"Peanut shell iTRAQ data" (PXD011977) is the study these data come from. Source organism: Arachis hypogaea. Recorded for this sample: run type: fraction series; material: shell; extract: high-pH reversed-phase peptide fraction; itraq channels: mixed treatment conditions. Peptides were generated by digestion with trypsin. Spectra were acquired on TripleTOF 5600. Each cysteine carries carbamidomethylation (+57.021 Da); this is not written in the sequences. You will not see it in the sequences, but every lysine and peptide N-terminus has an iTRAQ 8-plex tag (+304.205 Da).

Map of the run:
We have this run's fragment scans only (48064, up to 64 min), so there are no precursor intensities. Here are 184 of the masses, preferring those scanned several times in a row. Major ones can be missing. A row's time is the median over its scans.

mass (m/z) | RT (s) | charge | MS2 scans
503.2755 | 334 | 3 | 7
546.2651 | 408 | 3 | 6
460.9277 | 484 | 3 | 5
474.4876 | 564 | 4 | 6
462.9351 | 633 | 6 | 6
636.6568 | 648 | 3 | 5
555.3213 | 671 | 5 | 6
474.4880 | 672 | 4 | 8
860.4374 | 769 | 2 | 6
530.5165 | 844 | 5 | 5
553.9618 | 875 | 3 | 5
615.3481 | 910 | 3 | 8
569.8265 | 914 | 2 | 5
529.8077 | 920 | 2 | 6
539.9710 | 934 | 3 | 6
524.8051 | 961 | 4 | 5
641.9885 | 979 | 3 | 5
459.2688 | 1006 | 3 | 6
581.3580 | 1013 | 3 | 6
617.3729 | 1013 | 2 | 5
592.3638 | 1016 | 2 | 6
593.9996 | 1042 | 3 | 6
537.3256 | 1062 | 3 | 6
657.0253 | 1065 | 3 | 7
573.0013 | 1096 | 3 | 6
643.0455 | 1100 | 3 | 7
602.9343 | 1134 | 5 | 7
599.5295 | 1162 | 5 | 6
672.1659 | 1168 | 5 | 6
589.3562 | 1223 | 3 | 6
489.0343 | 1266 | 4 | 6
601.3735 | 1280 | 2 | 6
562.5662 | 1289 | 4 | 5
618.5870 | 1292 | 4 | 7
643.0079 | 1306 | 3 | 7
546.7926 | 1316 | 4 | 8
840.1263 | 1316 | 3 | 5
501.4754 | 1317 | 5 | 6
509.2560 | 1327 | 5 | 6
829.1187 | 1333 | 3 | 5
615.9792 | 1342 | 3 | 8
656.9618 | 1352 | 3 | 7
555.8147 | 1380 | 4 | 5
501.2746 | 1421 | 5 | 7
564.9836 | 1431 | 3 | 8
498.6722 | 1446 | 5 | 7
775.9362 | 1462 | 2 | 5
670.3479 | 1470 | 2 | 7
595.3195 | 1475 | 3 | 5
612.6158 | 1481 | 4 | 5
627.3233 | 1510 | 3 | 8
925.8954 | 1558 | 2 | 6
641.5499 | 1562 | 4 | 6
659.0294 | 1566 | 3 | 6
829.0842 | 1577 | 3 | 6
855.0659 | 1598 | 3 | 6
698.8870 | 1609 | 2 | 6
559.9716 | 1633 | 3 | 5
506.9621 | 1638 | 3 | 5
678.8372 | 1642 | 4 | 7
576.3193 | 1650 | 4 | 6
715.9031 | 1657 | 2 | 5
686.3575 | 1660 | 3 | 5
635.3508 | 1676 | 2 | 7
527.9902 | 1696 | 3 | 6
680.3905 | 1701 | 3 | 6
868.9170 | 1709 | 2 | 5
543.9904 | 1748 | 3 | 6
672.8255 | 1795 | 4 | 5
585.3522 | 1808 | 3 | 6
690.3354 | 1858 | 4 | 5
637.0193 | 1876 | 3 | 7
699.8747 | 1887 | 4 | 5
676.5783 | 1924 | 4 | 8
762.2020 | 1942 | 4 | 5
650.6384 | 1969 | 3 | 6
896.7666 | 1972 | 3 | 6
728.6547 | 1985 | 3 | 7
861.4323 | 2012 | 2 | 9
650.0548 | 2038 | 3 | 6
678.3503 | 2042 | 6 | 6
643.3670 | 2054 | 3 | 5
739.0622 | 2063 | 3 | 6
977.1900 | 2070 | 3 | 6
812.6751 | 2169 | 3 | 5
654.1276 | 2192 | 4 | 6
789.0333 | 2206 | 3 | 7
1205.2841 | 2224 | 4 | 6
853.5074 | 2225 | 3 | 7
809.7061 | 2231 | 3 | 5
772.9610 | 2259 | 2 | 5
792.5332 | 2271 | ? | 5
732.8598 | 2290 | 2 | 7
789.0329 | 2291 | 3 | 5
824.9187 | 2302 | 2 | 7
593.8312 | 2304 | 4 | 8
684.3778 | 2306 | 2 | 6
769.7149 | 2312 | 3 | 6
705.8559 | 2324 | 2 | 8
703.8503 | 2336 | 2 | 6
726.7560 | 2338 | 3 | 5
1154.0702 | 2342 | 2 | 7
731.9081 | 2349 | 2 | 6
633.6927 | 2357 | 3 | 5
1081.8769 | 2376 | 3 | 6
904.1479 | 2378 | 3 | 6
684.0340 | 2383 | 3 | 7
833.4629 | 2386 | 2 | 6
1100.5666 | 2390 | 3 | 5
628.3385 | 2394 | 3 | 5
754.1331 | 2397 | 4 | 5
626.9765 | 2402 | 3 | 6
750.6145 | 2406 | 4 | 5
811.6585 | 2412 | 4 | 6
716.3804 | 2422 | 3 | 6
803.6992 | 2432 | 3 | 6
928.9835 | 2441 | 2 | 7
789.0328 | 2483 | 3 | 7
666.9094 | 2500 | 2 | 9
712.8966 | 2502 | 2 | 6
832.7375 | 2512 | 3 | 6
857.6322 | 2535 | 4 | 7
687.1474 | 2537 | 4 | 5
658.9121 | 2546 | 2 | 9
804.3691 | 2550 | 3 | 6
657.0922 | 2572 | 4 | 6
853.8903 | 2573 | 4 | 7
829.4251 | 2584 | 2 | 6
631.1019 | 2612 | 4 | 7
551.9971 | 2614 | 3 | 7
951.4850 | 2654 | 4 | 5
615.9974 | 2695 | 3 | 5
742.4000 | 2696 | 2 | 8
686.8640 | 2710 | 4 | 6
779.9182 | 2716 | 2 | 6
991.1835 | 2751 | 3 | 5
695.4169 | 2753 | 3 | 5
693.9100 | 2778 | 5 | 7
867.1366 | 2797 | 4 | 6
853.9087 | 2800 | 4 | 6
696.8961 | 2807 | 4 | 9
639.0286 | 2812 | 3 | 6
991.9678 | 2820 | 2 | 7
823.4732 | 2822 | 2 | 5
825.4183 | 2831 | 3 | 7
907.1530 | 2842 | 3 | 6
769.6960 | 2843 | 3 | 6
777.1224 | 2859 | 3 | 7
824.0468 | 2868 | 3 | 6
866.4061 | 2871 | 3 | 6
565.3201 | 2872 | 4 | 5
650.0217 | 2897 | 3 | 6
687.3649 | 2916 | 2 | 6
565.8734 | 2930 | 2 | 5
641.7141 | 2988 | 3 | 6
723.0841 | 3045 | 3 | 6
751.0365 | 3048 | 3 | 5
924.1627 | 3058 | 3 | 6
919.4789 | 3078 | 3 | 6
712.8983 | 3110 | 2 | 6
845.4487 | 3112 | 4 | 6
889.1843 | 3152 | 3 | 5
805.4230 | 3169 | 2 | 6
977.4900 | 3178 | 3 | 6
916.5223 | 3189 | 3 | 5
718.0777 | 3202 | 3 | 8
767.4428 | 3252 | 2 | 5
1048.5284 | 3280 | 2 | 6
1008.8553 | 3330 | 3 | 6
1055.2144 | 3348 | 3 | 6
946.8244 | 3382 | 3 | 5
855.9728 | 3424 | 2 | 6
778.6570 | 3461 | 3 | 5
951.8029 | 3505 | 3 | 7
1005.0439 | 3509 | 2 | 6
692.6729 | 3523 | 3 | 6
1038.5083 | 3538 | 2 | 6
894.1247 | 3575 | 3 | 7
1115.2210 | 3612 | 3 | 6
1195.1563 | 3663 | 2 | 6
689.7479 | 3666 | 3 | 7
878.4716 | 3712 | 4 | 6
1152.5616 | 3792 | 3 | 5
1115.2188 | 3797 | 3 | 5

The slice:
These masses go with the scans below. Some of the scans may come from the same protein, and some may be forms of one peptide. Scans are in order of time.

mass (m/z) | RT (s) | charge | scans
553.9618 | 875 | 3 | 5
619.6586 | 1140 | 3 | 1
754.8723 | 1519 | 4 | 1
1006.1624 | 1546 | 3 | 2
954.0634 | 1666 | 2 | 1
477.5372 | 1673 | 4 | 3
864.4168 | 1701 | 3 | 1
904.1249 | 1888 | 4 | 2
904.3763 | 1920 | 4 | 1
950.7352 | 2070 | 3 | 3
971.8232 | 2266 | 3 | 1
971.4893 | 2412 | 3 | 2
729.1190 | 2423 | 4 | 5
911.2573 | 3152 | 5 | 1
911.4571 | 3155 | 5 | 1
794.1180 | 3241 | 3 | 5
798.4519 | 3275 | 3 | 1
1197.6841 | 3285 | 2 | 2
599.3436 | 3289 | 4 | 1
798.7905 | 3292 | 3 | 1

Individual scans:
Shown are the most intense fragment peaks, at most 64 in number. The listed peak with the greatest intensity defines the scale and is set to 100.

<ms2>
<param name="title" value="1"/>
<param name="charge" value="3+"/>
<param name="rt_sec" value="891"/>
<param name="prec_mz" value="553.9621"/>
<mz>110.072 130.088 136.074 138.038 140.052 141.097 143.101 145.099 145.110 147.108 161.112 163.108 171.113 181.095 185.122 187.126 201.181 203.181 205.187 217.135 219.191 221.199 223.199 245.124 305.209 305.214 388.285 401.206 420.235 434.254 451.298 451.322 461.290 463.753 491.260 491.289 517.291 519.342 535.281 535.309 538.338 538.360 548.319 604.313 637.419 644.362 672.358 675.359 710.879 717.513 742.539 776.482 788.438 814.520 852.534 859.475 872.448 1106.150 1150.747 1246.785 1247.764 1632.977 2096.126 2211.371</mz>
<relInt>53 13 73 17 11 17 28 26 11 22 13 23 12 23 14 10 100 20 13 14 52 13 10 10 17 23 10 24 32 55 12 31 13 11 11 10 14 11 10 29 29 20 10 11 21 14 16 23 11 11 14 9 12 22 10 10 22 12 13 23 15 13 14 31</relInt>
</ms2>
Peak assignments: 604.313 is y5; 675.359 is y6; 788.438 is y7; 859.475 is y8; 434.254 is b1; 535.309 is b2; 672.358 is b3; 401.206 is b4^2; 872.448 is b5; 517.291 is b2-H2O; 644.362 is a3; 110.072 is imm. H; 305.209 is cleaved tag
First choice: ETHEAIAIAMNR [confident]
Protein: glutamate synthase (ferredoxin) (Ahy_B06g080360, A0A444YHX7)

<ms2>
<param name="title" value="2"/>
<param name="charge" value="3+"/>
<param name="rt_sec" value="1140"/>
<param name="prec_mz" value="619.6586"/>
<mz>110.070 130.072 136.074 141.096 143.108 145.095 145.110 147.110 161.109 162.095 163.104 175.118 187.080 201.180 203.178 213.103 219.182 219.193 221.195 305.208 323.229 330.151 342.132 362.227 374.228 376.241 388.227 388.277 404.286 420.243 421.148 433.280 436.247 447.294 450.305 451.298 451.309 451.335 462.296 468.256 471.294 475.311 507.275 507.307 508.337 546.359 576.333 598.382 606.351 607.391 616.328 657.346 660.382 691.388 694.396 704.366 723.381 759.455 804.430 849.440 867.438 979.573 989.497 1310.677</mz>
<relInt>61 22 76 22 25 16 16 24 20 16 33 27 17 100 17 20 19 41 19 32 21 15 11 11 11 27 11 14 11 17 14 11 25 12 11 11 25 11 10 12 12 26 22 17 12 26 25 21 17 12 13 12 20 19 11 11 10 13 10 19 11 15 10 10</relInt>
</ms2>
Peak assignments: 451.309 is y1; 598.382 is y2; 436.247 is b1; 507.275 is b2; 606.351 is b3; 867.438 is b6; 849.440 is b6-H2O; 136.074 is imm. Y; 305.208 is cleaved tag
First choice: MAVSSSYGGDFK [leaning]
Protein: WD repeat-containing protein 75 second beta-propeller domain-containing protein (Ahy_B01g055069, A0A445AV22), if the peptide is right

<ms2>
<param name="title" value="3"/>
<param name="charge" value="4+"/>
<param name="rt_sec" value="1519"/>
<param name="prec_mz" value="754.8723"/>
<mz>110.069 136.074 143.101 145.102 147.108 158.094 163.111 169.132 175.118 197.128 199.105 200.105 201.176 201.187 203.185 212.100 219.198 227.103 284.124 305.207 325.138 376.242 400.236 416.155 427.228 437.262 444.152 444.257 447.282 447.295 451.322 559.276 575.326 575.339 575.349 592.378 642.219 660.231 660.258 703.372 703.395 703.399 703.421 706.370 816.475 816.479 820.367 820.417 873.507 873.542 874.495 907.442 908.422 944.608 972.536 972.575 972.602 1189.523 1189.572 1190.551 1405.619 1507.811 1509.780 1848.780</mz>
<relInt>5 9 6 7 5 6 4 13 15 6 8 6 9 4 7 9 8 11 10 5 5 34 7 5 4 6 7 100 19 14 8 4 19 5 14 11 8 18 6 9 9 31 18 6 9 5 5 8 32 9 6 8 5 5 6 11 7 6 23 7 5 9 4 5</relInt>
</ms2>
Peak assignments: 175.118 is y1; 444.257 is y4; 559.276 is y5; 907.442 is y8; 1189.572 is y11; 1405.619 is y13; 1848.780 is y17; 376.242 is b1; 447.282 is b2; 575.349 is b3; 703.399 is b4; 816.479 is b5; 873.507 is b6; 972.575 is b7; 158.094 is y1-NH3; 427.228 is y4-NH3; 169.132 is VP-CO internal; 197.128 is VP internal; 199.105 is PT internal; 212.100 is PN internal; 227.103 is PE internal; 284.124 is PEG internal; 444.152 is PEGC internal; 660.231 is PEGCTD internal
First choice: AAQQIGVPVPEGCTDPNASNFDPTAR [confident]
Protein: Ribulose bisphosphate carboxylase/oxygenase activase, chloroplastic (Ahy_B07g087748, A0A444YCV9)

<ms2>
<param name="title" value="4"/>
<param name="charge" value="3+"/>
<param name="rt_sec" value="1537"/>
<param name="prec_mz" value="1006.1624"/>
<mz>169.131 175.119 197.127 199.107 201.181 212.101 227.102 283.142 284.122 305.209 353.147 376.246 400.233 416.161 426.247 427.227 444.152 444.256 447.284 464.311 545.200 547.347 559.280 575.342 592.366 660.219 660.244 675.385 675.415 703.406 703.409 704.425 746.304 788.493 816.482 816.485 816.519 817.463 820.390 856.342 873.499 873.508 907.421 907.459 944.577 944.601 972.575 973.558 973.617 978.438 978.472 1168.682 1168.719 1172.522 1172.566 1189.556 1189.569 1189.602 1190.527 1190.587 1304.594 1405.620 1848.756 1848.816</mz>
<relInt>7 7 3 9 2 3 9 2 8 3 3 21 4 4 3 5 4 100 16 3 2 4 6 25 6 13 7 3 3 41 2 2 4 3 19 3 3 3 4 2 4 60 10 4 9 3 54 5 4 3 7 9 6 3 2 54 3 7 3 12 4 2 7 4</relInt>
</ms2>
The same neutral mass as scan 3, in a different charge state and at about the same time. Recurring here: that scan's b6, b7, y1, y4, y5, y11, y13 and y17.
Peak assignments: 175.119 is y1; 444.256 is y4; 559.280 is y5; 820.390 is y7; 907.421 is y8; 978.472 is y9; 1189.556 is y11; 1304.594 is y12; 1405.620 is y13; 1848.756 is y17; 376.246 is b1; 447.284 is b2; 575.342 is b3; 703.406 is b4; 816.485 is b5; 873.508 is b6; 972.575 is b7; 1168.682 is b9; 426.247 is y4-H2O; 427.227 is y4-NH3; 1172.522 is y11-NH3; 547.347 is a3; 788.493 is a5; 944.577 is a7; 169.131 is VP-CO internal; 197.127 is VP internal; 199.107 is PT internal; 212.101 is PN internal; 227.102 is PE internal; 284.122 is PEG internal; 444.152 is PEGC internal; 545.200 is PEGCT internal; 305.209 is cleaved tag
First choice: AAQQIGVPVPEGCTDPNASNFDPTAR [confident]
Protein: Ribulose bisphosphate carboxylase/oxygenase activase, chloroplastic (Ahy_B07g087748, A0A444YCV9)

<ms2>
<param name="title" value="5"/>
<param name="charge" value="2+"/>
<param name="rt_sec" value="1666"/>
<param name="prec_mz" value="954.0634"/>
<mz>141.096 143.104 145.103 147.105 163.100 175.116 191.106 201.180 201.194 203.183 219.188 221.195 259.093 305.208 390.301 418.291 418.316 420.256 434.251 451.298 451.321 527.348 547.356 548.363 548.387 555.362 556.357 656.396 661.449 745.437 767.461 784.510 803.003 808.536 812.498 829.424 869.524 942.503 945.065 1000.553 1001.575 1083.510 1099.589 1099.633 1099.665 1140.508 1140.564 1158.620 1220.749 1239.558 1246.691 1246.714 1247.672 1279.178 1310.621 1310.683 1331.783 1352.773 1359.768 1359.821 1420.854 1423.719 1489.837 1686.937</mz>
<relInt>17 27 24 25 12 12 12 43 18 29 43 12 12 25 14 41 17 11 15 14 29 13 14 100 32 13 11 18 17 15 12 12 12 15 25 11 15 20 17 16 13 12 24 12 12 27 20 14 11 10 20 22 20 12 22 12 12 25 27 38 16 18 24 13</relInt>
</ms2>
Peak assignments: 451.321 is y1; 548.363 is y2; 661.449 is y3; 808.536 is y4; 1352.773 is y10; 1489.837 is y11; 745.437 is y11^2; 418.291 is b1; 555.362 is b2; 656.396 is b3; 812.498 is b5; 869.524 is b6; 1000.553 is b7; 1099.633 is b8; 1246.691 is b9; 1359.768 is b10; 390.301 is a1; 1331.783 is a10; 945.065 is prec-H2O^2
First choice: LHTGVGMVFLPK [confident]
Protein: glutamate synthase (ferredoxin) (Ahy_B06g080360, A0A444YHX7)

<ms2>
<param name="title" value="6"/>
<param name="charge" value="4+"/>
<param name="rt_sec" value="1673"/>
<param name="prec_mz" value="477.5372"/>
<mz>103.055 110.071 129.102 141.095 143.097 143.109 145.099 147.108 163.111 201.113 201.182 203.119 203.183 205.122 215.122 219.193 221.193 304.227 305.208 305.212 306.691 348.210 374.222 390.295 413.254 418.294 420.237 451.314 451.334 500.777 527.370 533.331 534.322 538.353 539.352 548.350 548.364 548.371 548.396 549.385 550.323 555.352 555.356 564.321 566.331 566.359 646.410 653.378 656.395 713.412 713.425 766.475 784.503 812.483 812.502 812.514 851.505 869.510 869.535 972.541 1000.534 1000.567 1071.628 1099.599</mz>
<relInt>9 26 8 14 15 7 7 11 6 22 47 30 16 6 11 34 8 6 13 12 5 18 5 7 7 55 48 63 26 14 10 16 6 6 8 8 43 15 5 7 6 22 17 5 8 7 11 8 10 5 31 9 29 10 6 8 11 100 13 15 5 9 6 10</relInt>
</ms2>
Same neutral mass as scan 5, in a different charge state and at about the same time. The peaks in common include scan 5's b1, b2, b3, b5, b6, b7, y1 and y2.
Peak assignments: 451.314 is y1; 548.371 is y2; 418.294 is b1; 555.356 is b2; 656.395 is b3; 713.425 is b4; 812.502 is b5; 869.510 is b6; 1000.567 is b7; 500.777 is b7^2; 550.323 is b8^2; 348.210 is b4-H2O^2; 851.505 is b6-H2O; 390.295 is a1; 527.370 is a2; 784.503 is a5; 110.071 is imm. H; 305.212 is cleaved tag
First choice: LHTGVGMVFLPK [confident]
Protein: glutamate synthase (ferredoxin) (Ahy_B06g080360, A0A444YHX7)

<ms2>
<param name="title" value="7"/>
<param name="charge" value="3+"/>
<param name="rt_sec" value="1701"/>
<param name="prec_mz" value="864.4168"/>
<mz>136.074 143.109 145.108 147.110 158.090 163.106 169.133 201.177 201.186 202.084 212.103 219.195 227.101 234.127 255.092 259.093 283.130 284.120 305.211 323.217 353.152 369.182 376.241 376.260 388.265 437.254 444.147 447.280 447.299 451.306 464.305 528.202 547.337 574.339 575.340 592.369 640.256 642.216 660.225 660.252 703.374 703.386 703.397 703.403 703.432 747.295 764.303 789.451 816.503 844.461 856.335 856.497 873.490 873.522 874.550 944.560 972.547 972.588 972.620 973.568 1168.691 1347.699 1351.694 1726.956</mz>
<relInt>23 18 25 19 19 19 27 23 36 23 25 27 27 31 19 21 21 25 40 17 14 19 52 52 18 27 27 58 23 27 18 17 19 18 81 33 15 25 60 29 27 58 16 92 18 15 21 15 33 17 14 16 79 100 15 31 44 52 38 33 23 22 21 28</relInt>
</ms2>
Relative to scan 3, the neutral mass is about 425.23 Da lighter. Recurring here: scan 3's b2, b3, b4, b6 and b7.
Peak assignments: 447.280 is b2; 575.340 is b3; 703.403 is b4; 816.503 is b5; 873.522 is b6; 972.588 is b7; 1168.691 is b9; 747.295 is y7-NH3; 856.497 is b6-NH3; 660.225 is PEGCTD internal; 305.211 is cleaved tag
First choice: AAQQIGVPVPEGCTDPNASNFD [leaning]
Protein: Ribulose bisphosphate carboxylase/oxygenase activase, chloroplastic (Ahy_B07g087748, A0A444YCV9), if the peptide is right

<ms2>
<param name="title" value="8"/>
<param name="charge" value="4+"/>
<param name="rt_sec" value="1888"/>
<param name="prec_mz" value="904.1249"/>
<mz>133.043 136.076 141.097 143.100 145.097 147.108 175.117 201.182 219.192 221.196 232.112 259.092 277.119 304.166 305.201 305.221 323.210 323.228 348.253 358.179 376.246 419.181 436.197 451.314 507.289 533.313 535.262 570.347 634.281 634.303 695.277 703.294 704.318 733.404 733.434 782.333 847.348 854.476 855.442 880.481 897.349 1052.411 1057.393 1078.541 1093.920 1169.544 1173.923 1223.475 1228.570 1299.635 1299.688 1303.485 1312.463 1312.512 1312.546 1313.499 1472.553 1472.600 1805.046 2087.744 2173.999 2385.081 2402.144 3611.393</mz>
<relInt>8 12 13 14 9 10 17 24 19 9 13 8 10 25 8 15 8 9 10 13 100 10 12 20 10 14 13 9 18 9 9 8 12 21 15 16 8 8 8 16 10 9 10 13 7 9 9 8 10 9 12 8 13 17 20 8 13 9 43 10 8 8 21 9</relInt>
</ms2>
Peak assignments: 175.117 is y1; 436.197 is y3; 535.262 is y4; 695.277 is y5; 782.333 is y6; 376.246 is b1; 570.347 is b3; 733.404 is b4; 880.481 is b5; 1169.544 is b7; 348.253 is a1; 634.281 is PPYFE internal; 133.043 is imm. C(cam); 136.076 is imm. Y
First choice: APPYFECVCVDTFDHCPASCNSCVCTR [fairly confident]
Protein: Bowman-Birk type proteinase inhibitor A-II (P01066)

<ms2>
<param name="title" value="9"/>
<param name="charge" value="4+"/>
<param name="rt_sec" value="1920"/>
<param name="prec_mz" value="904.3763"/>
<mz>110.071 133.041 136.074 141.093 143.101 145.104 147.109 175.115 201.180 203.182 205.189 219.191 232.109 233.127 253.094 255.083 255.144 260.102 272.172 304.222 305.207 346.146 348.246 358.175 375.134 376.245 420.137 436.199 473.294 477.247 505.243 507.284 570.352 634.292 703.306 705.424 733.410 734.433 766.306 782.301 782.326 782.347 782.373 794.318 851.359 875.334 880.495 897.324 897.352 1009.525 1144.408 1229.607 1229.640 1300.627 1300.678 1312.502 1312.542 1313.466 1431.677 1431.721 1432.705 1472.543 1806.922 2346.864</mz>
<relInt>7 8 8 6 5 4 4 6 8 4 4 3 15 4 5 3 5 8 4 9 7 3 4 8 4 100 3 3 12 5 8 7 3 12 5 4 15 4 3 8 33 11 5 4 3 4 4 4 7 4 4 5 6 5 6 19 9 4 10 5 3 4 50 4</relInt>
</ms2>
Relative to scan 8, the neutral mass is about 1.01 Da heavier. The peaks in common include scan 8's b1, b3, b4, b5, y1, y3 and y6.
Peak assignments: 175.115 is y1; 436.199 is y3; 782.326 is y6; 897.352 is y7; 1144.408 is y9; 1312.502 is y11; 1472.543 is y12; 2346.864 is y19; 376.245 is b1; 473.294 is b2; 570.352 is b3; 733.410 is b4; 880.495 is b5; 1009.525 is b6; 705.424 is a4; 253.094 is DH internal; 358.175 is PPY internal; 375.134 is CVD internal; 420.137 is CVC internal; 505.243 is PPYF internal; 794.318 is PPYFEC internal; 110.071 is imm. H; 133.041 is imm. C(cam); 136.074 is imm. Y
First choice: APPYFECVCVDTFDHCPASCN(+0.98)SCVCTR [confident]
Protein: Bowman-Birk type proteinase inhibitor A-II (P01066)

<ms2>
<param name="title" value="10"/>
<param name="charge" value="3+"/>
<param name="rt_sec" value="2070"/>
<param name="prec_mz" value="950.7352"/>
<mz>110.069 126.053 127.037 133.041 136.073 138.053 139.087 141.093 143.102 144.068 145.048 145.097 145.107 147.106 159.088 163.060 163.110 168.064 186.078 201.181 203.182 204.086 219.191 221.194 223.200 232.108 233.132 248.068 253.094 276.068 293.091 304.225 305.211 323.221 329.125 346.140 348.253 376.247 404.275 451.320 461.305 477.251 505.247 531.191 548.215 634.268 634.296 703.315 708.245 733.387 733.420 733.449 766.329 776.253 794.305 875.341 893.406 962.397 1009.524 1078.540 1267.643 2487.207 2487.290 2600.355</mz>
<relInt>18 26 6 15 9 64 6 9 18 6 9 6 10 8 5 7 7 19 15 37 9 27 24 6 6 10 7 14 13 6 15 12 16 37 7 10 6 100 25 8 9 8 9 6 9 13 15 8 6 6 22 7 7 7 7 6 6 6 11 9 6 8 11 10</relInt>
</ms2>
Compared with scan 9, the neutral mass is about 764.29 Da lighter. Shared peaks include that scan's b1, b4 and b6. Moved by the same mass: that scan's y11 to 548.215 (y5 here), y12 to 708.245 (y6 here).
Peak assignments: 293.091 is y2; 548.215 is y5; 708.245 is y6; 376.247 is b1; 733.420 is b4; 1009.524 is b6; 276.068 is y2-NH3; 531.191 is y5-NH3; 348.253 is a1; 329.125 is CPA internal; 505.247 is PPYF internal; 110.069 is imm. H; 136.073 is imm. Y; 305.211 is cleaved tag
First choice: APPYFECVCVDTFDHCPASCN [fairly confident]
Protein: Bowman-Birk type proteinase inhibitor A-II (P01066)

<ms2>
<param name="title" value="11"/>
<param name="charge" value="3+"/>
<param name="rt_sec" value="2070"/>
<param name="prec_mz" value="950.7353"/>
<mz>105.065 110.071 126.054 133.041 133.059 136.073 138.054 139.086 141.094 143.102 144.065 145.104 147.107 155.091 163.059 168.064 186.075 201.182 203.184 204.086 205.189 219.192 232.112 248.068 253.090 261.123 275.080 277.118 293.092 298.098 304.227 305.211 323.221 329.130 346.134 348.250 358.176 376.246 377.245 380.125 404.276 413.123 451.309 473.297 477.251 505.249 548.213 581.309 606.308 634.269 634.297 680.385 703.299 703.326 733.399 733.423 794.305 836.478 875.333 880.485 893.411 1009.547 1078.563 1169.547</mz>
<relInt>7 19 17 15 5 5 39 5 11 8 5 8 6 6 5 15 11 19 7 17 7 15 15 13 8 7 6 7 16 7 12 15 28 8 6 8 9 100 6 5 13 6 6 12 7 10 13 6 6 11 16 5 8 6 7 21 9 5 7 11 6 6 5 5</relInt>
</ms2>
The same precursor as scan 10 and at about the same time. Recurring here: that scan's b1, b4, b6, y2 and y5.
Peak assignments: 133.059 is y1; 293.092 is y2; 380.125 is y3; 548.213 is y5; 376.246 is b1; 473.297 is b2; 733.423 is b4; 880.485 is b5; 1009.547 is b6; 1169.547 is b7; 275.080 is y2-H2O; 348.250 is a1; 358.176 is PPY internal; 413.123 is DHC internal; 110.071 is imm. H; 133.041 is imm. C(cam); 136.073 is imm. Y; 305.211 is cleaved tag
First choice: APPYFECVCVDTFDHCPASCN [confident]
Protein: Bowman-Birk type proteinase inhibitor A-II (P01066)

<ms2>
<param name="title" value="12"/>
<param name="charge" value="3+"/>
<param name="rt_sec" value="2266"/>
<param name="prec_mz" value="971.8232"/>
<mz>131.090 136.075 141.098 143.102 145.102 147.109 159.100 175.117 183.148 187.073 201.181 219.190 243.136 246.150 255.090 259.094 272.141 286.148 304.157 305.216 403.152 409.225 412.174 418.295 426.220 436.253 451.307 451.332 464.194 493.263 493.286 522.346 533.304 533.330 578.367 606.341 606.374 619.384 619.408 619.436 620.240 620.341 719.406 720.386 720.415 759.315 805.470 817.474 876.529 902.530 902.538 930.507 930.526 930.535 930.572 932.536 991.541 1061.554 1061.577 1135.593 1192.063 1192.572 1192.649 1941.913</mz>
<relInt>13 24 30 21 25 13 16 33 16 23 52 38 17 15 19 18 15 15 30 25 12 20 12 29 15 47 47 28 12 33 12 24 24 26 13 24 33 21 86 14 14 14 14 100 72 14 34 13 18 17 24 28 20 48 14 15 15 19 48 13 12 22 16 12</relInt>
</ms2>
Peak assignments: 522.346 is y2; 619.408 is y3; 805.470 is y5; 991.541 is y7; 1135.593 is y9; 436.253 is b1; 930.535 is b6; 1061.577 is b7; 578.367 is a3; 902.538 is a6
First choice: MGINPIMMSAGELESGN(+0.98)AGEPAK [fairly confident]
Protein: Ribulose bisphosphate carboxylase/oxygenase activase, chloroplastic (Ahy_B07g087748, A0A444YCV9)

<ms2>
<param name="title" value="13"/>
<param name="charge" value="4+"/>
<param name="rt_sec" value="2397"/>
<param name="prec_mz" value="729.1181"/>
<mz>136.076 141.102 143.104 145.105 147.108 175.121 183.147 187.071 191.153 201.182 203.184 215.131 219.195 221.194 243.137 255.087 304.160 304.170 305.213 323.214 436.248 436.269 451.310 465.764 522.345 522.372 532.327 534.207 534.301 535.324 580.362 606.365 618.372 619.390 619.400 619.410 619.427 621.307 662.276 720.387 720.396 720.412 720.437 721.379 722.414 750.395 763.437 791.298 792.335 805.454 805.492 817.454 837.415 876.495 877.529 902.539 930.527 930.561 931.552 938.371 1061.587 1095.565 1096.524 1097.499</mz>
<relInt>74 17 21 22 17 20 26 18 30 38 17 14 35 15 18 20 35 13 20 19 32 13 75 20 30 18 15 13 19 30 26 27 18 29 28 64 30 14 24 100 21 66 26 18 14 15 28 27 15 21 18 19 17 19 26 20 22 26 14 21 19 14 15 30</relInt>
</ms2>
Same neutral mass as scan 12, in a different charge state, but 2 min later. Shared peaks include scan 12's b1, b6, b7, y2, y3 and y5.
Peak assignments: 451.310 is y1; 522.345 is y2; 619.410 is y3; 805.454 is y5; 876.495 is y6; 436.248 is b1; 606.365 is b3; 720.396 is b4; 817.454 is b5; 930.527 is b6; 1061.587 is b7; 902.539 is a6
First choice: MGINPIMMSAGELESGN(+0.98)AGEPAK [tentative] or MGINPIMMSAGELESGNAGEPAK picked at isotope +1 [doubtful]
The extra dalton could be deamidation or an isotope peak.
Protein: Ribulose bisphosphate carboxylase/oxygenase activase, chloroplastic (Ahy_B07g087748, A0A444YCV9), if the peptide is right

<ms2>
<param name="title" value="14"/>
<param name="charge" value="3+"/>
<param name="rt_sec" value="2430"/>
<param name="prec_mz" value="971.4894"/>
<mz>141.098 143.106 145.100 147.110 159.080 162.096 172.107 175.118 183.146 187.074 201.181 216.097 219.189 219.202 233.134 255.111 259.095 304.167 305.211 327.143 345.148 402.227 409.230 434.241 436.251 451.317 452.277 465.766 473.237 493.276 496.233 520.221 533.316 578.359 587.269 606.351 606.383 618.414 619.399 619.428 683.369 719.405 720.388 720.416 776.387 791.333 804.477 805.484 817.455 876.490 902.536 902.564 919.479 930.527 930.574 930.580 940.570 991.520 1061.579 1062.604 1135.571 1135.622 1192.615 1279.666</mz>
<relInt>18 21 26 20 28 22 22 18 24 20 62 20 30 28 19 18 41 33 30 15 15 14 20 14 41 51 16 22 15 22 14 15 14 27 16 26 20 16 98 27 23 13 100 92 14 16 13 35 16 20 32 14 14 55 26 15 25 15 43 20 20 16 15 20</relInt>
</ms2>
Compared with scan 12, the neutral mass is about 1.00 Da lighter. Shared peaks include scan 12's b1, b6, b7, y3 and y5.
Peak assignments: 451.317 is y1; 619.399 is y3; 805.484 is y5; 436.251 is b1; 493.276 is b2; 606.351 is b3; 720.388 is b4; 817.455 is b5; 930.527 is b6; 1061.579 is b7; 1192.615 is b8; 1279.666 is b9; 578.359 is a3; 902.536 is a6; 216.097 is SAG internal; 305.211 is cleaved tag
First choice: MGINPIMMSAGELESGNAGEPAK [confident]
Protein: Ribulose bisphosphate carboxylase/oxygenase activase, chloroplastic (Ahy_B07g087748, A0A444YCV9)

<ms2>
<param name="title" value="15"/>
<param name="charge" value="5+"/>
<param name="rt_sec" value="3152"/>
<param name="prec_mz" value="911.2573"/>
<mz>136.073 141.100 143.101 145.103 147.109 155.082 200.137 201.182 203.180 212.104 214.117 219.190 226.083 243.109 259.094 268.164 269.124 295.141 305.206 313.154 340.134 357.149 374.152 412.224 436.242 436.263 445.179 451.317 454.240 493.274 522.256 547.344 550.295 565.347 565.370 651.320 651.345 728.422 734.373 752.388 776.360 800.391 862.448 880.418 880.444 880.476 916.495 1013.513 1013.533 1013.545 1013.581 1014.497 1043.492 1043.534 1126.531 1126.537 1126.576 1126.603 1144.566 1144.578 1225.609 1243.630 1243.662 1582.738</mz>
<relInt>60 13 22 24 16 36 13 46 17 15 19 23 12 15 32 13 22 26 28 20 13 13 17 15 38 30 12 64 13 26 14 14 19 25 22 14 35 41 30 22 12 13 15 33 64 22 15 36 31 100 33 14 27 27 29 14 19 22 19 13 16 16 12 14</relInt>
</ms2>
Peak assignments: 451.317 is y1; 565.370 is y2; 728.422 is y3; 916.495 is y5; 1013.545 is y6; 1126.603 is y7; 493.274 is b2; 550.295 is b3; 651.345 is b4; 752.388 is b5; 880.444 is b6; 1043.534 is b7; 1144.566 is b8; 1243.630 is b9; 734.373 is b5-H2O; 862.448 is b6-H2O; 1126.537 is b8-H2O; 1225.609 is b9-H2O; 1582.738 is b12-NH3; 155.082 is PG internal; 212.104 is NP internal; 214.117 is VN internal; 243.109 is NQ internal; 268.164 is LPG internal; 357.149 is NNQ internal; 374.152 is NQM internal; 136.073 is imm. Y
First choice: MGGTTQYTVNNQMVNATLMNIADNPTNVQLPGMYNK [fairly confident]
Protein: Ribulose bisphosphate carboxylase/oxygenase activase, chloroplastic (Ahy_B07g087748, A0A444YCV9)

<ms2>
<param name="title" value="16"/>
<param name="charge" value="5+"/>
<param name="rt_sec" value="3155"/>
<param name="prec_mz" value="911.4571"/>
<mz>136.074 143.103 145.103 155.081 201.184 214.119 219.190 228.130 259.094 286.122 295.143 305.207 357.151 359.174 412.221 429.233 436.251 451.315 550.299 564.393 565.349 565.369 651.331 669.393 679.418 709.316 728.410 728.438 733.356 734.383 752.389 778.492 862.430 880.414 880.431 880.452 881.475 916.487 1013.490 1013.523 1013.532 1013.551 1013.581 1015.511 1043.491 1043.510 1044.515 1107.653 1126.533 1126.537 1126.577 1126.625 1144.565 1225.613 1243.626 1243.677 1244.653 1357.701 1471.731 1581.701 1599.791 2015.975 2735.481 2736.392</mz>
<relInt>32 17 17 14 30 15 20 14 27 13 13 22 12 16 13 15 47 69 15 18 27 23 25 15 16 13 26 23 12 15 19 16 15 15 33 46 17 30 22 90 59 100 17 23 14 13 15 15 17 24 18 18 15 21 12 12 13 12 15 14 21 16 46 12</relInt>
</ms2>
Peak assignments: 451.315 is y1; 565.369 is y2; 728.438 is y3; 916.487 is y5; 1013.532 is y6; 1126.625 is y7; 436.251 is b1; 550.299 is b3; 651.331 is b4; 752.389 is b5; 880.452 is b6; 1043.510 is b7; 1144.565 is b8; 1243.626 is b9; 1471.731 is b11; 1599.791 is b12; 881.475 is y13-H2O^2; 734.383 is b5-H2O; 862.430 is b6-H2O; 1126.537 is b8-H2O; 1225.613 is b9-H2O; 286.122 is PGM internal; 357.151 is NNQ internal; 359.174 is QMV internal; 412.221 is PTNV internal; 136.074 is imm. Y; 1044.515 is b7 M+1
First choice: MGGTTQYTVNNQMVNATLMNIADNPTNVQLPGMYNK picked at isotope +1 [tentative] or MGGTTQYTVNNQMVNATLMNIADNPTN(+0.98)VQLPGMYNK [doubtful] or MGGTTQYTVNNQMVN(+0.98)ATLMNIADNPTNVQLPGMYNK [doubtful] or MGGTTQYTVNNQMVNATLMNIADN(+0.98)PTNVQLPGMYNK [doubtful]
The extra dalton could be deamidation or an isotope peak.
Protein: Ribulose bisphosphate carboxylase/oxygenase activase, chloroplastic (Ahy_B07g087748, A0A444YCV9), if the peptide is right

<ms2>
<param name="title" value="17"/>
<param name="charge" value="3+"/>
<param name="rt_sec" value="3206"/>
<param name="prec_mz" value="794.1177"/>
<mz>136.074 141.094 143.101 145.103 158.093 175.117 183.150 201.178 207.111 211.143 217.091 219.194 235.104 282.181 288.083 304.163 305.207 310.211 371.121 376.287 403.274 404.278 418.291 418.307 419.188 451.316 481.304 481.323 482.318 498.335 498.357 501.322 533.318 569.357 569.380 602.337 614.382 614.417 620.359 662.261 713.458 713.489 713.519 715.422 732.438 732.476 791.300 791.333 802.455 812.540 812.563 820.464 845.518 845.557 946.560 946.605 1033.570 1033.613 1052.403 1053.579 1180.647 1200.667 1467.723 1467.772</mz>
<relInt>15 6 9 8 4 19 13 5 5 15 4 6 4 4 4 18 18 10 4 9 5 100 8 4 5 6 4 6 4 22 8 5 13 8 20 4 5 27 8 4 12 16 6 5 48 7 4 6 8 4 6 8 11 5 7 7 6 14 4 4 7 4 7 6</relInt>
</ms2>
Peak assignments: 175.117 is y1; 498.335 is y4; 569.380 is y5; 732.438 is y6; 845.518 is y7; 946.560 is y8; 1033.613 is y9; 1467.772 is y13; 404.278 is b1; 614.417 is b3; 713.489 is b4; 812.563 is b5; 1200.667 is b9; 158.093 is y1-NH3; 481.323 is y4-NH3; 715.422 is y6-NH3; 376.287 is a1; 183.150 is PI-CO internal; 211.143 is PI internal; 282.181 is APL internal; 288.083 is GN(+0.98)D internal; 310.211 is PIV internal; 136.074 is imm. Y
First choice: VPIVVTGN(+0.98)DFSTLYAPLIR [fairly confident]
Protein: Ribulose bisphosphate carboxylase/oxygenase activase, chloroplastic (Ahy_B07g087748, A0A444YCV9)

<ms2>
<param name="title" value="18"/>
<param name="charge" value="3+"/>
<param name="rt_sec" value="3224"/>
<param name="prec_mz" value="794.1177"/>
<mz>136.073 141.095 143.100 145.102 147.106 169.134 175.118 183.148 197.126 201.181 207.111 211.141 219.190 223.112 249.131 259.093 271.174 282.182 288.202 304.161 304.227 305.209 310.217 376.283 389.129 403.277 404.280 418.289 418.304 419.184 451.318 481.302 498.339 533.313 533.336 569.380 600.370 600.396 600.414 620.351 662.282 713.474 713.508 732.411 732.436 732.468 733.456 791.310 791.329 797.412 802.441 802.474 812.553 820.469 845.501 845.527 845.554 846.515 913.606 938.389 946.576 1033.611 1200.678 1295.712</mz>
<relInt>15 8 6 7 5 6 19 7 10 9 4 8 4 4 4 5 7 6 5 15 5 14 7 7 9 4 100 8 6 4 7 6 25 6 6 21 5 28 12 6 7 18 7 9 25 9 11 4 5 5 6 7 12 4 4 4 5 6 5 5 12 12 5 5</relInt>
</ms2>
Peak assignments: 175.118 is y1; 288.202 is y2; 498.339 is y4; 569.380 is y5; 732.436 is y6; 845.527 is y7; 946.576 is y8; 1033.611 is y9; 1295.712 is y11; 404.280 is b1; 600.396 is b3; 713.474 is b4; 812.553 is b5; 913.606 is b6; 1200.678 is b9; 271.174 is y2-NH3; 376.283 is a1; 169.134 is PV-CO internal; 197.126 is PV internal; 282.182 is APL internal; 389.129 is TGN(+0.98)D internal; 136.073 is imm. Y
First choice: VPVIVTGN(+0.98)DFSTLYAPLIR [fairly confident]
Protein: a variant or close relative of Ribulose bisphosphate carboxylase/oxygenase activase, chloroplastic (Ahy_B07g087748, A0A444YCV9)

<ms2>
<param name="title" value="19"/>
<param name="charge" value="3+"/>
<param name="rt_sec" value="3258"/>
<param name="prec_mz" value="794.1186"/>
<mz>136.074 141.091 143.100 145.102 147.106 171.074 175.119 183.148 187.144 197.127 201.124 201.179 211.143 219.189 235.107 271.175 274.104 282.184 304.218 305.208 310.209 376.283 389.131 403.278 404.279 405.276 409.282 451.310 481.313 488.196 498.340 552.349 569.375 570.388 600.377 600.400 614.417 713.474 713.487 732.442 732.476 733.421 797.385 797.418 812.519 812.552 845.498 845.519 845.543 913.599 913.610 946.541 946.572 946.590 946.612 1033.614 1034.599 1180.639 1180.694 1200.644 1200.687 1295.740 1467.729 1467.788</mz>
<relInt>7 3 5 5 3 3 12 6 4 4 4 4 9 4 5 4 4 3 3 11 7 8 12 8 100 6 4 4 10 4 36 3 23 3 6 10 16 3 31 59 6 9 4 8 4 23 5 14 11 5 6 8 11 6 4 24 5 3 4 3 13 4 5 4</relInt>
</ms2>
The same precursor as scan 17. The peaks in common include that scan's b9, y1, y4, y5, y6, y7, y8 and y9.
Peak assignments: 175.119 is y1; 498.340 is y4; 569.375 is y5; 732.442 is y6; 845.519 is y7; 946.572 is y8; 1033.614 is y9; 1180.694 is y10; 1467.729 is y13; 404.279 is b1; 614.417 is b3; 713.487 is b4; 812.552 is b5; 913.599 is b6; 1200.687 is b9; 271.175 is y2-NH3; 481.313 is y4-NH3; 552.349 is y5-NH3; 376.283 is a1; 183.148 is PI-CO internal; 201.124 is VT internal; 211.143 is PI internal; 235.107 is FS internal; 274.104 is TGN(+0.98) internal; 389.131 is TGN(+0.98)D internal; 409.282 is PIVV internal; 136.074 is imm. Y
First choice: VPIVVTGN(+0.98)DFSTLYAPLIR [fairly confident]
Protein: Ribulose bisphosphate carboxylase/oxygenase activase, chloroplastic (Ahy_B07g087748, A0A444YCV9)

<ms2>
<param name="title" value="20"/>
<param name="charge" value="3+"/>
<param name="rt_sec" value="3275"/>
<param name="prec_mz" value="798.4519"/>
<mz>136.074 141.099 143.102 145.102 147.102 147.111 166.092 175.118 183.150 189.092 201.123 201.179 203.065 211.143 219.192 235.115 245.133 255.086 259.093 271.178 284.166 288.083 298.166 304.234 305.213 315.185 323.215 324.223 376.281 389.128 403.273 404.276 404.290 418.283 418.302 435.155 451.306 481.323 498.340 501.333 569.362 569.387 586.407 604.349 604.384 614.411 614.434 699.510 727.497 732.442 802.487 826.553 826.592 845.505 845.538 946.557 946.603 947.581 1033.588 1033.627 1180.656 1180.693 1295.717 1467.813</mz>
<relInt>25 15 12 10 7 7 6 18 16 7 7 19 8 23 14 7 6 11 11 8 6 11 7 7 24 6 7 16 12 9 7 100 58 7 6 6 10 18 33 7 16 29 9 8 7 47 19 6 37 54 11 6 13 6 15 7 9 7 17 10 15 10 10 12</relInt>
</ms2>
Peak assignments: 175.118 is y1; 498.340 is y4; 569.387 is y5; 732.442 is y6; 845.538 is y7; 946.557 is y8; 1033.588 is y9; 1180.656 is y10; 1295.717 is y11; 404.276 is b1; 501.333 is b2; 614.411 is b3; 727.497 is b4; 826.553 is b5; 271.178 is y2-NH3; 481.323 is y4-NH3; 376.281 is a1; 183.150 is PI-CO internal; 201.123 is VT internal; 211.143 is PI internal; 136.074 is imm. Y; 305.213 is cleaved tag
First choice: VPIIVTGNDFSTLYAPLIR [fairly confident]
Protein: a variant or close relative of Ribulose bisphosphate carboxylase/oxygenase activase, chloroplastic (Ahy_B07g087748, A0A444YCV9)

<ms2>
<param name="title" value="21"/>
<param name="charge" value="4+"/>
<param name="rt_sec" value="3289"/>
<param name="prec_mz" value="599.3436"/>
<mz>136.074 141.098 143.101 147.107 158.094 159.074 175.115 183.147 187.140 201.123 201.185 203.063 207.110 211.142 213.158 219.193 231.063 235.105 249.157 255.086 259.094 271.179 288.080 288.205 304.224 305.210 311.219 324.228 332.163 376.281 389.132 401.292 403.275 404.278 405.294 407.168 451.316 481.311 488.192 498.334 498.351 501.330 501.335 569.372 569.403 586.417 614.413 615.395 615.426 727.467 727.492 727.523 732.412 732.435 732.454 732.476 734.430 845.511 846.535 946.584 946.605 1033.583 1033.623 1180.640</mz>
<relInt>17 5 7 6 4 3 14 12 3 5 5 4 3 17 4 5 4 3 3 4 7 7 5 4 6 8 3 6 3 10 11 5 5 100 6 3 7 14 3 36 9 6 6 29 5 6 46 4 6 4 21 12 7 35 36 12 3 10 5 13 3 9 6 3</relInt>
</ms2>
Compared with scan 20, this peptide measures about 1.01 Da heavier. Shared peaks include scan 20's b1, b2, b3, b4, y1, y4 and y6.
Peak assignments: 175.115 is y1; 288.205 is y2; 401.292 is y3; 498.334 is y4; 569.372 is y5; 732.435 is y6; 845.511 is y7; 946.584 is y8; 1033.623 is y9; 404.278 is b1; 501.335 is b2; 614.413 is b3; 727.492 is b4; 158.094 is y1-NH3; 271.179 is y2-NH3; 481.311 is y4-NH3; 376.281 is a1; 586.417 is a3; 159.074 is TG internal; 183.147 is PI-CO internal; 201.123 is VT internal; 207.110 is FS-CO internal; 211.142 is PI internal; 213.158 is IV internal; 235.105 is FS internal; 288.080 is GN(+0.98)D internal; 324.228 is PII internal; 136.074 is imm. Y; 305.210 is cleaved tag
First choice: VPIIVTGN(+0.98)DFSTLYAPLIR [leaning] or VPIIVTGNDFSTLYAPLIR picked at isotope +1 [doubtful]
The extra dalton could be deamidation or an isotope peak.
Protein: a variant or close relative of Ribulose bisphosphate carboxylase/oxygenase activase, chloroplastic (Ahy_B07g087748, A0A444YCV9)

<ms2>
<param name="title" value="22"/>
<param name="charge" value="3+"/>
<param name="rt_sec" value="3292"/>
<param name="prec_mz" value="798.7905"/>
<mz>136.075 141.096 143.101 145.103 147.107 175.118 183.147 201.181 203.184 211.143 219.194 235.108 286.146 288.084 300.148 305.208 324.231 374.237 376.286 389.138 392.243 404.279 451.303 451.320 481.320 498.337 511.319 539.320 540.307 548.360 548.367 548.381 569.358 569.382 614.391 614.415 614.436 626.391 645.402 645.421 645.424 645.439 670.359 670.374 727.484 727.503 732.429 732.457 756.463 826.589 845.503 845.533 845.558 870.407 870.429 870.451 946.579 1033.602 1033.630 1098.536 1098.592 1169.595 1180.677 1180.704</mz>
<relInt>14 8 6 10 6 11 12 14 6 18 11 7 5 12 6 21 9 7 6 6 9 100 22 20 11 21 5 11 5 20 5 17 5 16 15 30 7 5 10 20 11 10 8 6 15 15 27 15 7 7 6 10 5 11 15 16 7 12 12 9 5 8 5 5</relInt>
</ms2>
Against scan 20, the neutral mass is about 1.02 Da heavier. Recurring here: that scan's b4, y1, y4, y5, y6, y7, y9 and y10.
Peak assignments: 175.118 is y1; 498.337 is y4; 569.382 is y5; 732.429 is y6; 845.533 is y7; 946.579 is y8; 1033.602 is y9; 1180.677 is y10; 404.279 is b1; 614.415 is b3; 727.503 is b4; 481.320 is y4-NH3; 376.286 is a1; 288.084 is GN(+0.98)D internal; 136.075 is imm. Y
First choice: VPIIVTGN(+0.98)DFSTLYAPLIR [tentative] or VPIIVTGNDFSTLYAPLIR picked at isotope +1 [doubtful]
The extra dalton could be deamidation or an isotope peak.
Protein: a variant or close relative of Ribulose bisphosphate carboxylase/oxygenase activase, chloroplastic (Ahy_B07g087748, A0A444YCV9)

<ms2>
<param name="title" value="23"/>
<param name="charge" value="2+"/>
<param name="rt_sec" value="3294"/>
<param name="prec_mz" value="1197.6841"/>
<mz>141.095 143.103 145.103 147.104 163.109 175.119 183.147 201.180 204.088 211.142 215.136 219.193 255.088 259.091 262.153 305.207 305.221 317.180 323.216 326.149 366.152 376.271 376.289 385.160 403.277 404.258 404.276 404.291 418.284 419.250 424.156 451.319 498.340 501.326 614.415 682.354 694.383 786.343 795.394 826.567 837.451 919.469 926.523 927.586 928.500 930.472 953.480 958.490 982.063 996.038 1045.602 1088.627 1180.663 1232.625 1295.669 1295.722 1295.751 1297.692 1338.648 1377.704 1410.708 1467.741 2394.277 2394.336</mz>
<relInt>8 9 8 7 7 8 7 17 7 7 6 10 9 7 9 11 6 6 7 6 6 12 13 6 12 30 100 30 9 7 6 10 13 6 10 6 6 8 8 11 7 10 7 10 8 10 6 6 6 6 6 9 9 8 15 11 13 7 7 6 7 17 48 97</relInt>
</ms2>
Against scan 20, the neutral mass is about 1.02 Da heavier. Recurring here: that scan's b1, b2, b3, b5, y1, y4 and y10.
Peak assignments: 175.119 is y1; 498.340 is y4; 1180.663 is y10; 1295.669 is y11; 1410.708 is y12; 1467.741 is y13; 996.038 is y18^2; 404.276 is b1; 501.326 is b2; 614.415 is b3; 826.567 is b5; 376.289 is a1; 2394.336 is prec
First choice: VPIIVTGN(+0.98)DFSTLYAPLIR [fairly confident]
Protein: a variant or close relative of Ribulose bisphosphate carboxylase/oxygenase activase, chloroplastic (Ahy_B07g087748, A0A444YCV9)

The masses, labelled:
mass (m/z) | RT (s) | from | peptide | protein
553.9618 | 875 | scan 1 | ETHEAIAIAMNR | glutamate synthase (ferredoxin) (A0A444YHX7)
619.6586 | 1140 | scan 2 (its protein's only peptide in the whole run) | MAVSSSYGGDFK (uncertain) | WD repeat-containing protein 75 second beta-propeller domain-containing protein (A0A445AV22), if the peptide is right (rests on one peptide)
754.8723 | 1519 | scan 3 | AAQQIGVPVPEGCTDPNASNFDPTAR | Ribulose bisphosphate carboxylase/oxygenase activase, chloroplastic (A0A444YCV9)
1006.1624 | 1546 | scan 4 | AAQQIGVPVPEGCTDPNASNFDPTAR | Ribulose bisphosphate carboxylase/oxygenase activase, chloroplastic (A0A444YCV9)
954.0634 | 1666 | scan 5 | LHTGVGMVFLPK | glutamate synthase (ferredoxin) (A0A444YHX7)
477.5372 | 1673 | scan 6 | LHTGVGMVFLPK | glutamate synthase (ferredoxin) (A0A444YHX7)
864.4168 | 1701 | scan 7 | AAQQIGVPVPEGCTDPNASNFD (uncertain) | Ribulose bisphosphate carboxylase/oxygenase activase, chloroplastic (A0A444YCV9), if the peptide is right
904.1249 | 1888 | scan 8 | APPYFECVCVDTFDHCPASCNSCVCTR | Bowman-Birk type proteinase inhibitor A-II (P01066)
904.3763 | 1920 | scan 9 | APPYFECVCVDTFDHCPASCN(+0.98)SCVCTR | Bowman-Birk type proteinase inhibitor A-II (P01066)
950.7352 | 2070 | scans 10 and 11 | APPYFECVCVDTFDHCPASCN | Bowman-Birk type proteinase inhibitor A-II (P01066)
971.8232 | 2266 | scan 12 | MGINPIMMSAGELESGN(+0.98)AGEPAK | Ribulose bisphosphate carboxylase/oxygenase activase, chloroplastic (A0A444YCV9)
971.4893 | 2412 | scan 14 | MGINPIMMSAGELESGNAGEPAK | Ribulose bisphosphate carboxylase/oxygenase activase, chloroplastic (A0A444YCV9)
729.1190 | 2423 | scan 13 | MGINPIMMSAGELESGN(+0.98)AGEPAK (uncertain) | Ribulose bisphosphate carboxylase/oxygenase activase, chloroplastic (A0A444YCV9), if the peptide is right
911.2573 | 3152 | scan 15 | MGGTTQYTVNNQMVNATLMNIADNPTNVQLPGMYNK | Ribulose bisphosphate carboxylase/oxygenase activase, chloroplastic (A0A444YCV9)
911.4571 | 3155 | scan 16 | MGGTTQYTVNNQMVNATLMNIADNPTNVQLPGMYNK picked at isotope +1 (uncertain) | Ribulose bisphosphate carboxylase/oxygenase activase, chloroplastic (A0A444YCV9), if the peptide is right
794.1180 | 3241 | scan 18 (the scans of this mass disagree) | VPVIVTGN(+0.98)DFSTLYAPLIR | a variant or close relative of Ribulose bisphosphate carboxylase/oxygenase activase, chloroplastic (A0A444YCV9)
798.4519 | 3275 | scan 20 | VPIIVTGNDFSTLYAPLIR | a variant or close relative of Ribulose bisphosphate carboxylase/oxygenase activase, chloroplastic (A0A444YCV9)
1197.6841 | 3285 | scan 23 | VPIIVTGN(+0.98)DFSTLYAPLIR | a variant or close relative of Ribulose bisphosphate carboxylase/oxygenase activase, chloroplastic (A0A444YCV9)
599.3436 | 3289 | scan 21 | VPIIVTGN(+0.98)DFSTLYAPLIR (uncertain) | a variant or close relative of Ribulose bisphosphate carboxylase/oxygenase activase, chloroplastic (A0A444YCV9)
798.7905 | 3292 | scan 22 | VPIIVTGN(+0.98)DFSTLYAPLIR (uncertain) | a variant or close relative of Ribulose bisphosphate carboxylase/oxygenase activase, chloroplastic (A0A444YCV9)

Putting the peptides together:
- Scans 1, 5 and 6: 2 peptides of glutamate synthase (ferredoxin) (Ahy_B06g080360, A0A444YHX7). These scans cover residues 178-189 and 1021-1032 of its 1661 residues.
- Scans 3, 4, 12, 14, 15, 17, 18, 19, 20, 21, 22 and 23: 6 peptides of Ribulose bisphosphate carboxylase/oxygenase activase, chloroplastic (Ahy_B07g087748, A0A444YCV9) or of its close relatives. Scans 7, 13 and 16 may belong here too.
- Scans 8, 9, 10 and 11: 2 peptides of Bowman-Birk type proteinase inhibitor A-II (P01066). These scans cover residues 21-47 of its 70 residues.